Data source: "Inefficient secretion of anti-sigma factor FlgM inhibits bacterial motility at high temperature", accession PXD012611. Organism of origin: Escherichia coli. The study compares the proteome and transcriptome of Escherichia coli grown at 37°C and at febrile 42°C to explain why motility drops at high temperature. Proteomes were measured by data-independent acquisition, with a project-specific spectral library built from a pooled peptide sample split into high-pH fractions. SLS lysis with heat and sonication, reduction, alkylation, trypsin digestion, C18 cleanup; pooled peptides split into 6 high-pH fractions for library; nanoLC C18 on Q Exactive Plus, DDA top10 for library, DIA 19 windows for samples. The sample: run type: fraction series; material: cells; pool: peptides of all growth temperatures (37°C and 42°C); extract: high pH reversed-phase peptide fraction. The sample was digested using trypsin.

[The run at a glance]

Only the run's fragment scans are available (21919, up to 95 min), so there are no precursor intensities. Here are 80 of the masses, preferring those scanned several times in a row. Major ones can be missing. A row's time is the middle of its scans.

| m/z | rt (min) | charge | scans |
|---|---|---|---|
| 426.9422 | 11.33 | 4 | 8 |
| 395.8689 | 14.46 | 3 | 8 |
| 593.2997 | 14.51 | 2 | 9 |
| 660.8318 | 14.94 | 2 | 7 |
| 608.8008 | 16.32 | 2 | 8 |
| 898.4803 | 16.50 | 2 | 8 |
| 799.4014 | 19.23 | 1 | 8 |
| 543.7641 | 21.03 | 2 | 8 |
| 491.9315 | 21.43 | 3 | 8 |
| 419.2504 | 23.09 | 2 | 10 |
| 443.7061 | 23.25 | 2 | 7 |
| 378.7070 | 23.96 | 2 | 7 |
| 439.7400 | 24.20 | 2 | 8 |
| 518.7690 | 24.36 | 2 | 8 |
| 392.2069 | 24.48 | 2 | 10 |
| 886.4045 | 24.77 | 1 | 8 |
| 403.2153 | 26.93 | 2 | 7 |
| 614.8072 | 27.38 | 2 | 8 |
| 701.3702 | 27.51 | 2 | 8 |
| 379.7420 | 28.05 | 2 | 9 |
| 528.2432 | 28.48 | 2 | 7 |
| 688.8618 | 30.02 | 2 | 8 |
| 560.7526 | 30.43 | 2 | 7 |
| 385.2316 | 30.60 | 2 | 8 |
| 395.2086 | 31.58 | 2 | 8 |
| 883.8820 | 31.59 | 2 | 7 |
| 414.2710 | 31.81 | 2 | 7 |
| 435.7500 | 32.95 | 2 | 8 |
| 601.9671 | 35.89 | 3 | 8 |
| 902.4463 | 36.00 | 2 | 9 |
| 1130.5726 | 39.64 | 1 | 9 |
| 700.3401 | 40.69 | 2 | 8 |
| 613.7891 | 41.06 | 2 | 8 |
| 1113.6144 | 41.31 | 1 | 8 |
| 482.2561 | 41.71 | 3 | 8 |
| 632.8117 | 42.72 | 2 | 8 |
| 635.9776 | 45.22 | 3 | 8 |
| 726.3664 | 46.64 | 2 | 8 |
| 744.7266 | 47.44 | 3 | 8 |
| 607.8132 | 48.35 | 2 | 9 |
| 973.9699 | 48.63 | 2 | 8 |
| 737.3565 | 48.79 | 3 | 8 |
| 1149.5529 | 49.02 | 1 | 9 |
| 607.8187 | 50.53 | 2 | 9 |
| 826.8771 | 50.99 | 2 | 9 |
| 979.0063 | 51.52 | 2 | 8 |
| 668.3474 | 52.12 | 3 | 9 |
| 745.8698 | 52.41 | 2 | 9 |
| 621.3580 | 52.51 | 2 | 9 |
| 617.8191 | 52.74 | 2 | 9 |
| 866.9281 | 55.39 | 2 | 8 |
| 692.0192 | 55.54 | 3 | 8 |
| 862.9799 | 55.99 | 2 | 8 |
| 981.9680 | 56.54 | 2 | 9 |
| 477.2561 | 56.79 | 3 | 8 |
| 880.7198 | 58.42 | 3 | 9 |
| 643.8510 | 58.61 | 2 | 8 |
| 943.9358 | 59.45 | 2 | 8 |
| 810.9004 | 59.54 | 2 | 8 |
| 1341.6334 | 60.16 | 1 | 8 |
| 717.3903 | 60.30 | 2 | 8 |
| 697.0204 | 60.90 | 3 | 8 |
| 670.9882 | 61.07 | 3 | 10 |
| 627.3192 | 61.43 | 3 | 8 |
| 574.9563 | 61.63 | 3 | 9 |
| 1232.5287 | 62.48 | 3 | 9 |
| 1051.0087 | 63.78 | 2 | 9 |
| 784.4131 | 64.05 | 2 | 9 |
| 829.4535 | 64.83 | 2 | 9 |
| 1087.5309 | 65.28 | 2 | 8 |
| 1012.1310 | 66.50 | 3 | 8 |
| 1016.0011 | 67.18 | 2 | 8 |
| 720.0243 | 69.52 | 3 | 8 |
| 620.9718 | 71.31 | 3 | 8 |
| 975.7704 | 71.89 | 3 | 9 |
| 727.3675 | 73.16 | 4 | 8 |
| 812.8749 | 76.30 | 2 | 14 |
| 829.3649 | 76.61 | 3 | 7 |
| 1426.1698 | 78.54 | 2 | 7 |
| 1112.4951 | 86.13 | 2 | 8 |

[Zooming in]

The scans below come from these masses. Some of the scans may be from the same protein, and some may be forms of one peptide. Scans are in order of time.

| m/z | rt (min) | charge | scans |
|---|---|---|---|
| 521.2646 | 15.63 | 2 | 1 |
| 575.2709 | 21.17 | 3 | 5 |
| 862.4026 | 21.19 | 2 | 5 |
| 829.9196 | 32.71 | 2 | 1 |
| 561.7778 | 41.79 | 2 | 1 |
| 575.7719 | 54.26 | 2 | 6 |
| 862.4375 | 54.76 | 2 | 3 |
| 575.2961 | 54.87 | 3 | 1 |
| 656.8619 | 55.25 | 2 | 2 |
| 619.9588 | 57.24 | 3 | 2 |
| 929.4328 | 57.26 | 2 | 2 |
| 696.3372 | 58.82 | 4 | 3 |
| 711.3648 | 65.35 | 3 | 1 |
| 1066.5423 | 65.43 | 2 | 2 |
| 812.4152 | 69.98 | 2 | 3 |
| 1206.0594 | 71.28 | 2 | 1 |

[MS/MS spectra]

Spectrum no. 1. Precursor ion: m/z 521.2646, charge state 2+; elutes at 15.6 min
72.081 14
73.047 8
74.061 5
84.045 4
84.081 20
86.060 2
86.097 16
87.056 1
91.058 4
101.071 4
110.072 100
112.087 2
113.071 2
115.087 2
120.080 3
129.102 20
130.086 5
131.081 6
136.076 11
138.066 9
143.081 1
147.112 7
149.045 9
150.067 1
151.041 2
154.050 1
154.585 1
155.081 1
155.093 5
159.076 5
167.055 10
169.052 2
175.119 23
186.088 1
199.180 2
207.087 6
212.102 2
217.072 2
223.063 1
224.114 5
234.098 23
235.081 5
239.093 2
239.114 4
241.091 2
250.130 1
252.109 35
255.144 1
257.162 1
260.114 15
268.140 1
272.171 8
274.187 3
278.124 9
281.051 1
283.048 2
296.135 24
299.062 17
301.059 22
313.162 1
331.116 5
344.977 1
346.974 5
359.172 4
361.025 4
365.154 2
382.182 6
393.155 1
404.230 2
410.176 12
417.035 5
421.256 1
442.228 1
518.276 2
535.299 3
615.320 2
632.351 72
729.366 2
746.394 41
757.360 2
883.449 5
Assigned peaks:
mz,ion
175.119,y1 +R
274.187,y2 +V
421.256,y3 +F
535.299,y4 +N
632.351,y5 +P
746.394,y6 +N
883.449,y7 +H
442.228,y7^2
159.076,b2 +GT
296.135,b3 +H
410.176,b4 +N
257.162,y2-NH3
404.230,y3-NH3
518.276,y4-NH3
615.320,y5-NH3
729.366,y6-NH3
278.124,b3-H2O
393.155,b4-NH3
131.081,a2
268.140,a3
382.182,a4
212.102,internal NP
224.114,internal HN-CO
239.114,internal TH
252.109,internal HN
359.172,internal PNF
72.081,imm. V
74.061,imm. T
87.056,imm. N
110.072,imm. H
112.087,imm. R-NH3
120.080,imm. F
ID: GTHNPNFVR
Match confidence: 99%
From: N-acetylglucosamine-6-phosphate deacetylase (nagA, P0AF19)

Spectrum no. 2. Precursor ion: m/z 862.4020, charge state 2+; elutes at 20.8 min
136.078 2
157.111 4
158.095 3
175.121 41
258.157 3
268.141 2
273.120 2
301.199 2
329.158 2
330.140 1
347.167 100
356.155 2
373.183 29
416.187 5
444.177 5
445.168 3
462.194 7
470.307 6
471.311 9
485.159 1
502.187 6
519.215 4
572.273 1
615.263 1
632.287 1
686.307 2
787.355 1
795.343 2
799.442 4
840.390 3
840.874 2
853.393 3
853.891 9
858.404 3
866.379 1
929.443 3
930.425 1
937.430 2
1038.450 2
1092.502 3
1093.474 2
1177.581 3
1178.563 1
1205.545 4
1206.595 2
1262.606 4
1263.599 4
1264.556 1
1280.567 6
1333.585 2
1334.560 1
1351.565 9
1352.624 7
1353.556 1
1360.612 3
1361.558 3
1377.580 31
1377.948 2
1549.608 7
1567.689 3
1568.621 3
Assigned peaks:
mz,ion
175.121,y1 +R
858.404,y7
929.443,y8 +A
795.343,b6
866.379,b7 +A
937.430,b8 +A
158.095,y1-NH3
853.393,prec-H2O^2
853.891,prec-NH3^2
ID: QFQPM(+15.99)FAAGMHRMR
Match confidence: 90%
From: Sensor histidine kinase ZraS (zraS, Q8X614)
Probable co-eluting peptide: RTDAQNTAAYIGNGDR, 2+, precursor 861.91. Ions: y3 347.167, b3 373.183, b5 572.273, b10 1092.502, b12 1262.606

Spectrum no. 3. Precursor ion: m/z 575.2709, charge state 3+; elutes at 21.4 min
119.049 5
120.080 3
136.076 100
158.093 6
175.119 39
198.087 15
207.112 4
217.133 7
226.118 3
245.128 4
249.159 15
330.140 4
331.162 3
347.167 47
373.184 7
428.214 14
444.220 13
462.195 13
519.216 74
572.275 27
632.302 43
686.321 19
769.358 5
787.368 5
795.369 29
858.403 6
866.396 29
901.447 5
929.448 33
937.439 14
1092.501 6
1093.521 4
The same neutral mass as scan 2, at another charge. The peaks in common include scan 2's b7, b8, y1, y7 and y8.
Assigned peaks:
mz,ion
175.119,y1 +R
787.368,y6
858.403,y7 +A
929.448,y8 +A
866.396,b7
937.439,b8 +A
158.093,y1-NH3
347.167,internal FAAG
373.184,internal FQP
120.080,imm. F
ID: QFQPM(+15.99)FAAGMHRMR
Match confidence: 85%
From: Sensor histidine kinase ZraS (zraS, Q8X614)

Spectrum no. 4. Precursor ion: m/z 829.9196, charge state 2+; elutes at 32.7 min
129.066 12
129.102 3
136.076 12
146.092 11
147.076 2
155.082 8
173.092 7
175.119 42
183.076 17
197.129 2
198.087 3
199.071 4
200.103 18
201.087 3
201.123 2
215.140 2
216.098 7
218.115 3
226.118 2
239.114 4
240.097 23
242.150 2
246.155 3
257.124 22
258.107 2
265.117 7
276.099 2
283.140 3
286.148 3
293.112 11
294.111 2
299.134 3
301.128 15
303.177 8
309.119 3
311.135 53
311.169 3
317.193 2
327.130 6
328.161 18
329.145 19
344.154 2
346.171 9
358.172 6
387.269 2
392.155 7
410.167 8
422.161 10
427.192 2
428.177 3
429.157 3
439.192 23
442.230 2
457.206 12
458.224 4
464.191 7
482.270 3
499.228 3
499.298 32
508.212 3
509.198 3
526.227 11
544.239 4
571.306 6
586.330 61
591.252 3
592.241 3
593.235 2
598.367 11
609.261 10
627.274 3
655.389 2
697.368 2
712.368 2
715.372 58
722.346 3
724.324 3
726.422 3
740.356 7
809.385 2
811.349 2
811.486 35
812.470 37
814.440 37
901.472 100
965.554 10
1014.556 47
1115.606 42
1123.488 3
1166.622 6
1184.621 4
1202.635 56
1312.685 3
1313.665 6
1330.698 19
Assigned peaks:
mz,ion
175.119,y1 +R
303.177,y2 +Q
499.298,y4 +PV
586.330,y5 +S
715.372,y6 +E
814.440,y7 +V
901.472,y8 +S
1014.556,y9 +L
1115.606,y10 +T
1202.635,y11 +S
1330.698,y12 +Q
201.087,b2 +EA
329.145,b3 +Q
457.206,b4 +Q
544.239,b5 +S
286.148,y2-NH3
482.270,y4-NH3
697.368,y6-H2O
442.230,y8-H2O^2
1184.621,y11-H2O
1312.685,y12-H2O
1313.665,y12-NH3
183.076,b2-H2O
311.135,b3-H2O
439.192,b4-H2O
526.227,b5-H2O
627.274,b6-H2O
740.356,b7-H2O
173.092,a2
197.129,internal PV
198.087,internal QS-H2O
200.103,internal AQ
201.123,internal LS
215.140,internal TL
216.098,internal QS
257.124,internal QQ
328.161,internal AQQ
344.154,internal QQS
ID: EAQQSTLSVESPVQR
Match confidence: 99%
From: Uncharacterized protein YfgG (yfgG, P64546)

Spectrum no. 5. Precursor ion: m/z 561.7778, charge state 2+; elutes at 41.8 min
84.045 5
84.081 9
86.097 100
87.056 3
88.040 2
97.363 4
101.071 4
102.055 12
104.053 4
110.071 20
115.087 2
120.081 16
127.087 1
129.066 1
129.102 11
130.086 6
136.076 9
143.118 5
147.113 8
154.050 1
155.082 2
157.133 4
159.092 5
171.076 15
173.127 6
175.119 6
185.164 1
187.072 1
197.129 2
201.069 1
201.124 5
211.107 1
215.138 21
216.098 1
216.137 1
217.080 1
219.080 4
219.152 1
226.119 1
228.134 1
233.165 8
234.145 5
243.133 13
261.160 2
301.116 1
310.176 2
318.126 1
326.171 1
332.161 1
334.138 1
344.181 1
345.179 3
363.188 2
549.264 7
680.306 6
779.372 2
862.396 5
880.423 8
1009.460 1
Assigned peaks:
mz,ion
147.113,y1 +K
234.145,y2 +S
363.188,y3 +E
549.264,y4 +W
680.306,y5 +M
779.372,y6 +V
880.423,y7 +T
1009.460,y8 +E
243.133,b2 +LE
344.181,b3 +T
129.102,y1-H2O
130.086,y1-NH3
216.137,y2-H2O
345.179,y3-H2O
326.171,b3-H2O
215.138,a2
173.127,internal TV-CO
201.124,internal TV
217.080,internal ES
318.126,internal MW
332.161,internal TVM
84.045,imm. E-H2O
84.081,imm. K-NH3
86.097,imm. L/I
102.055,imm. E
104.053,imm. M
159.092,imm. W
ID: LETVMWESK
Match confidence: 99%
From: 2-methylcitrate synthase (prpC, P31660)

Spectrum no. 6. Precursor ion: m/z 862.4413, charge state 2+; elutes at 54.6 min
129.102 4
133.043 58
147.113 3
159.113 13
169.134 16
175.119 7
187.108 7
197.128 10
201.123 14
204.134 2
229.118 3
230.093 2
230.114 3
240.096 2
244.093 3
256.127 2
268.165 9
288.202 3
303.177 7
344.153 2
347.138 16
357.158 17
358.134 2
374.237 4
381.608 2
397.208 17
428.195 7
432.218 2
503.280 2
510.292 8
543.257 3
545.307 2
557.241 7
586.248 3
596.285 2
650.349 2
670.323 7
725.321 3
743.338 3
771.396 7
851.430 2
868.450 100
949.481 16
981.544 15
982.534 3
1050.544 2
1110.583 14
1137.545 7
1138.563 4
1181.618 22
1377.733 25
Assigned peaks:
mz,ion
175.119,y1 +R
303.177,y2 +Q
432.218,y3 +E
545.307,y4 +I
771.396,y6 +PE
868.450,y7 +P
981.544,y8 +L
1110.583,y9 +E
1181.618,y10 +A
1377.733,y12 +PV
187.108,b2 +SV
347.138,b3 +C(+57.02)
543.257,b5 +PV
743.338,b7 +AE
851.430,y7-NH3
596.285,b6-H2O
725.321,b7-H2O
159.113,a2
169.134,internal PV-CO
197.128,internal PV
268.165,internal PVA
357.158,internal VC(+57.02)P
397.208,internal PVAE
428.195,internal C(+57.02)PVA
510.292,internal PVAEL
133.043,imm. C(cam)
ID: SVC(+57.02)PVAELPPEIEQR
Match confidence: 99%
From: N-acetylglucosamine-6-phosphate deacetylase (nagA, P0AF19)
Probable co-eluting peptide: DLNNESTPMAFENIK, 2+, precursor 861.90. Ions: y1 147.113, b2 229.118, y3 374.237, y4 503.280, b5 586.248, y5 650.349, y8 949.481

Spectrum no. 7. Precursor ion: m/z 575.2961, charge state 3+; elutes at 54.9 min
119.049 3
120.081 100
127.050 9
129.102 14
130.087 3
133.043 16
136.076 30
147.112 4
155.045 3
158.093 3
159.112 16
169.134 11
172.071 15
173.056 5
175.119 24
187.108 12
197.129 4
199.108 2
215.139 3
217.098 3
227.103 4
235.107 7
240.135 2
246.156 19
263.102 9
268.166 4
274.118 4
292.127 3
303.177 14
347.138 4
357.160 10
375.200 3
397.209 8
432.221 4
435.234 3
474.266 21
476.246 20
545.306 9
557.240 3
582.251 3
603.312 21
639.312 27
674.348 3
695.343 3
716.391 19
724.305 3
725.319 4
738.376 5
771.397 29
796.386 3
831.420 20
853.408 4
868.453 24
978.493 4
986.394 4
Same neutral mass as scan 6, at another charge and at about the same time. The peaks in common include scan 6's b2, b3, y1, y2, y3, y4, y6 and y7.
Assigned peaks:
mz,ion
175.119,y1 +R
303.177,y2 +Q
432.221,y3 +E
545.306,y4 +I
674.348,y5 +E
771.397,y6 +P
868.453,y7 +P
187.108,b2 +SV
347.138,b3 +C(+57.02)
158.093,y1-NH3
159.112,a2
268.166,internal PVA
357.160,internal VC(+57.02)P
397.209,internal PVAE
133.043,imm. C(cam)
ID: SVC(+57.02)PVAELPPEIEQR
Match confidence: 99%
From: N-acetylglucosamine-6-phosphate deacetylase (nagA, P0AF19)

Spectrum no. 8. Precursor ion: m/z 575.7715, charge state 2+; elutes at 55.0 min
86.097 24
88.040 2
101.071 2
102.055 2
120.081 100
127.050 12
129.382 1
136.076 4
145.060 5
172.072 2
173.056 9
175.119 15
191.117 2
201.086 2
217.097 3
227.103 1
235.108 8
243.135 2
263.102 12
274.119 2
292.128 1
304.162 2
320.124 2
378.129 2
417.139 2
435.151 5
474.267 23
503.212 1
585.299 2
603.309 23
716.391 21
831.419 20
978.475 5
Assigned peaks:
mz,ion
175.119,y1 +R
304.162,y2 +E
603.309,b5
585.299,b5-H2O
86.097,imm. L/I
88.040,imm. D
102.055,imm. E
ID: MRAMLEDER
Match confidence: 40%
From: Uncharacterized protein (ECs_2621, A0A0H3JET8), if the peptide is right

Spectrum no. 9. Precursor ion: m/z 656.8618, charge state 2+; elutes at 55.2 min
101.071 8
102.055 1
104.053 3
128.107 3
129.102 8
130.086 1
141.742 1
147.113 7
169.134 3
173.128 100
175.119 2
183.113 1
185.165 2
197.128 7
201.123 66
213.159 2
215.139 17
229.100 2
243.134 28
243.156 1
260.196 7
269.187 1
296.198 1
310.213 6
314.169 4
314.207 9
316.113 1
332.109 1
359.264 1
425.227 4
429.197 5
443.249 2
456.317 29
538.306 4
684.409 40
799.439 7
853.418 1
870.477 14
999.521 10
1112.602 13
Assigned peaks:
mz,ion
147.113,y1 +K
260.196,y2 +I
359.264,y3 +V
456.317,y4 +P
684.409,y6 +PM
799.439,y7 +D
870.477,y8 +A
999.521,y9 +E
1112.602,y10 +L
201.123,b2 +TV
314.207,b3 +L
443.249,b4 +E
129.102,y1-H2O
130.086,y1-NH3
183.113,b2-H2O
296.198,b3-H2O
173.128,a2
169.134,internal PV-CO
185.165,internal VL-CO
197.128,internal PV
213.159,internal VL
215.139,internal LE-CO
229.100,internal PM
243.134,internal LE
310.213,internal PVI
314.169,internal LEA
316.113,internal EAD
429.197,internal LEAD
538.306,internal PMPVI
102.055,imm. E
104.053,imm. M
ID: TVLEADPMPVIK
Match confidence: 99%
From: Pyridoxal phosphate phosphatase YbhA (ybhA, P21829)

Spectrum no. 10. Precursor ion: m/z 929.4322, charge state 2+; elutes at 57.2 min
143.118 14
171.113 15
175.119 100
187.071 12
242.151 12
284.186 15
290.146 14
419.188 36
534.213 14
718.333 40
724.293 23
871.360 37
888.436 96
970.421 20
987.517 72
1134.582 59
Assigned peaks:
mz,ion
175.119,y1 +R
290.146,y2 +D
419.188,y3 +E
534.213,y4 +D
718.333,y6 +AI
888.436,y8 +GL
987.517,y9 +V
1134.582,y10 +F
171.113,b2 +GL
242.151,b3 +A
724.293,b7
871.360,b8 +F
970.421,b9 +V
143.118,a2
187.071,internal AD
ID: GLADDDHFVGLAIDEDR
Match confidence: 99%
From: Flavodoxin 1 (fldA, P61951)

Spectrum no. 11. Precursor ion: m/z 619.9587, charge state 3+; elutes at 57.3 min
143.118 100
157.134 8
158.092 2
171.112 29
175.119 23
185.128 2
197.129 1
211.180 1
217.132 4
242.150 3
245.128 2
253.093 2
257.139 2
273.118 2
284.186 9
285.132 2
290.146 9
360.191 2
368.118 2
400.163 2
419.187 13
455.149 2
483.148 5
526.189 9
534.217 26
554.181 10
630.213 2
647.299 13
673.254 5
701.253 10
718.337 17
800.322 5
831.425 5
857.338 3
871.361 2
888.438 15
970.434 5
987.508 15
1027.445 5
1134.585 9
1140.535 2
Same neutral mass as scan 10, at another charge and at about the same time. Recurring here: scan 10's y1, y2, y3, y4, y6, y8, y9 and y10.
Assigned peaks:
mz,ion
175.119,y1 +R
290.146,y2 +D
419.187,y3 +E
534.217,y4 +D
647.299,y5 +I
718.337,y6 +A
831.425,y7 +L
888.438,y8 +G
987.508,y9 +V
1134.585,y10 +F
171.112,b2 +GL
242.150,b3 +A
871.361,b8
970.434,b9 +V
1027.445,b10 +G
1140.535,b11 +L
158.092,y1-NH3
273.118,y2-NH3
143.118,a2
157.134,internal LA-CO
185.128,internal LA
253.093,internal DH
257.139,internal HF-CO
285.132,internal HF
368.118,internal DDH
400.163,internal DHF
483.148,internal DDDH
ID: GLADDDHFVGLAIDEDR
Match confidence: 99%
From: Flavodoxin 1 (fldA, P61951)

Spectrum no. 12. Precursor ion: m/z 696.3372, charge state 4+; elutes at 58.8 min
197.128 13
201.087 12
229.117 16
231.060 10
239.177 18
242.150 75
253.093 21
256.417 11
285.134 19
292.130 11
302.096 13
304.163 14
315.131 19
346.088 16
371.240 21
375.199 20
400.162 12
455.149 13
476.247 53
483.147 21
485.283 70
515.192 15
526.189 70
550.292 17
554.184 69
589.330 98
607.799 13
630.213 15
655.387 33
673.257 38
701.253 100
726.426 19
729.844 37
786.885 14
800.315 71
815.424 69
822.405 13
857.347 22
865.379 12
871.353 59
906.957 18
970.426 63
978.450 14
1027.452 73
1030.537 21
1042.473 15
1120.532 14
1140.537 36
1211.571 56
Against scan 11, the neutral mass is about 924.47 Da heavier. Shared peaks include scan 11's b3, b8, b9, b10 and b11.
Assigned peaks:
mz,ion
304.163,y2 +ER
375.199,y3 +A
476.247,y4 +T
589.330,y5 +L
815.424,y7 +PE
550.292,y9^2 +RQ
729.844,y12^2 +DED
906.957,y16^2
242.150,b3 +GLA
871.353,b8
970.426,b9 +V
1027.452,b10 +G
1140.537,b11 +L
1211.571,b12 +A
201.087,internal AE
229.117,internal ID
231.060,internal DD
253.093,internal DH
285.134,internal HF
302.096,internal ADD
346.088,internal DDD
400.162,internal DHF
483.147,internal DDDH
515.192,internal DDHF
ID: GLADDDHFVGLAIDEDRQPELTAER
Match confidence: 99%
From: Flavodoxin 1 (fldA, P61951)

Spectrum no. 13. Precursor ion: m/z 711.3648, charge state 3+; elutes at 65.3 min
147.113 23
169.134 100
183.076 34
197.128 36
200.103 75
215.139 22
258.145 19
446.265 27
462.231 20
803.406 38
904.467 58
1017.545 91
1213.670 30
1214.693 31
Assigned peaks:
mz,ion
147.113,y1 +K
446.265,y4 +GIE
803.406,y7 +LDE
904.467,y8 +T
1017.545,y9 +I
1213.670,y11 +PV
200.103,b2 +AQ
258.145,y2-H2O
183.076,b2-NH3
169.134,internal PV-CO
197.128,internal PV
215.139,internal IT
ID: AQEELGYQPVITLDEGIEK
Match confidence: 90%
From: Uncharacterized protein YbjS (ybjS, P75821)

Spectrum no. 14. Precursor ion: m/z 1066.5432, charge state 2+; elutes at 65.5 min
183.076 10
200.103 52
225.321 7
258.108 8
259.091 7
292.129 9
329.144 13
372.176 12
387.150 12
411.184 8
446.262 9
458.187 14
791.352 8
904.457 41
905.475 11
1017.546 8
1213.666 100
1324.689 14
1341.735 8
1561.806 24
The same neutral mass as scan 13, at another charge and at about the same time. The peaks in common include scan 13's b2, y4, y8, y9 and y11.
Assigned peaks:
mz,ion
446.262,y4
904.457,y8
1017.546,y9 +I
1213.666,y11 +PV
1341.735,y12 +Q
1561.806,y14 +GY
200.103,b2 +AQ
329.144,b3 +E
458.187,b4 +E
791.352,b7 +LGY
1324.689,y12-NH3
183.076,b2-NH3
258.108,internal QE
259.091,internal EE
292.129,internal YQ
372.176,internal EEL
387.150,internal QEE
ID: AQEELGYQPVITLDEGIEK
Match confidence: 99%
From: Uncharacterized protein YbjS (ybjS, P75821)

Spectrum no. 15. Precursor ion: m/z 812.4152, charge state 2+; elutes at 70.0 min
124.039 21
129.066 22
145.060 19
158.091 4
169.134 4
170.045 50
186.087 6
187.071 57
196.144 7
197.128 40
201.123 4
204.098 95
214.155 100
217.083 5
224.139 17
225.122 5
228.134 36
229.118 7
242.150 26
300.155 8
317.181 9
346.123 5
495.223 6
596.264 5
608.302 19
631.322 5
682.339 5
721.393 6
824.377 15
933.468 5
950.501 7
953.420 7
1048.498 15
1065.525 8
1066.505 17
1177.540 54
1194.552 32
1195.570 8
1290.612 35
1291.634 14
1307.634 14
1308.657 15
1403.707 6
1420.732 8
Assigned peaks:
mz,ion
204.098,y2 +NA
317.181,y3 +L
242.150,b2 +QI
950.501,b8
1065.525,b9 +D
1194.552,b10 +E
1307.634,b11 +I
1420.732,b12 +L
186.087,y2-H2O
187.071,y2-NH3
300.155,y3-NH3
224.139,b2-H2O
225.122,b2-NH3
682.339,b6-H2O
933.468,b8-NH3
1048.498,b9-NH3
1177.540,b10-NH3
1290.612,b11-NH3
1403.707,b12-NH3
214.155,a2
201.123,internal IS
217.083,internal SE
228.134,internal LN
229.118,internal LD
346.123,internal SEE
495.223,internal HLDE
ID: QISEELHLDEILNA
Match confidence: 90%
From: Flavodoxin 1 (fldA, P61951)

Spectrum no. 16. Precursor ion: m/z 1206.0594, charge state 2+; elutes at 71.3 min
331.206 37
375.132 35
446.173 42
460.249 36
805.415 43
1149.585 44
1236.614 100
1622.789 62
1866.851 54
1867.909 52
Assigned peaks:
mz,ion
331.206,y3 +GVR
460.249,y4 +E
805.415,y7 +TMI
1149.585,y11
1236.614,y12 +S
1622.789,y16
1866.851,y18 +DE
375.132,internal C(+57.02)VD
ID: N(+0.98)GLC(+57.02)VDEN(+0.98)GTLSGSSLTMIEGVR
Match confidence: 85%
From: N-acetylglucosamine-6-phosphate deacetylase (nagA, P0AF19)

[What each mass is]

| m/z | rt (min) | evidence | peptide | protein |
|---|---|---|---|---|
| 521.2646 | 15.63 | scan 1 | GTHNPNFVR | nagA |
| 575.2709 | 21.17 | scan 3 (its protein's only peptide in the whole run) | QFQPM(+15.99)FAAGMHRMR | zraS (rests on one peptide) |
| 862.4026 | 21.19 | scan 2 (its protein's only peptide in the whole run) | QFQPM(+15.99)FAAGMHRMR | zraS (rests on one peptide) |
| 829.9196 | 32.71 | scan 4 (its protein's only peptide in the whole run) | EAQQSTLSVESPVQR | yfgG (rests on one peptide) |
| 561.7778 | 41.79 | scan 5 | LETVMWESK | prpC |
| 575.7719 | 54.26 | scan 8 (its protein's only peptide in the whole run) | MRAMLEDER (only a guess) | Uncharacterized protein (A0A0H3JET8), if the peptide is right (rests on one peptide) |
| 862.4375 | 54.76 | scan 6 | SVC(+57.02)PVAELPPEIEQR | nagA |
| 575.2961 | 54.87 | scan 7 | SVC(+57.02)PVAELPPEIEQR | nagA |
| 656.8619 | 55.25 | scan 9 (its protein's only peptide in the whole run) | TVLEADPMPVIK | ybhA (rests on one peptide) |
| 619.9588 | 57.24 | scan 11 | GLADDDHFVGLAIDEDR | fldA |
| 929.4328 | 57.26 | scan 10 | GLADDDHFVGLAIDEDR | fldA |
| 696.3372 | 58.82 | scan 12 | GLADDDHFVGLAIDEDRQPELTAER | fldA |
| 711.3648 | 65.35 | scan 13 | AQEELGYQPVITLDEGIEK | ybjS |
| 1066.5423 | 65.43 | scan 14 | AQEELGYQPVITLDEGIEK | ybjS |
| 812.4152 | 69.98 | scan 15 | QISEELHLDEILNA | fldA |
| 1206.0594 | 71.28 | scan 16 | N(+0.98)GLC(+57.02)VDEN(+0.98)GTLSGSSLTMIEGVR | nagA |

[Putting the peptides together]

- Scans 1, 6, 7 and 16: 3 peptides of N-acetylglucosamine-6-phosphate deacetylase (nagA, P0AF19). These scans cover residues 30-44, 141-149 and 296-318 of its 382 residues.
- Scans 10, 11, 12 and 15: 3 peptides of Flavodoxin 1 (fldA, P61951). These scans cover residues 132-156 and 163-176 of its 176 residues.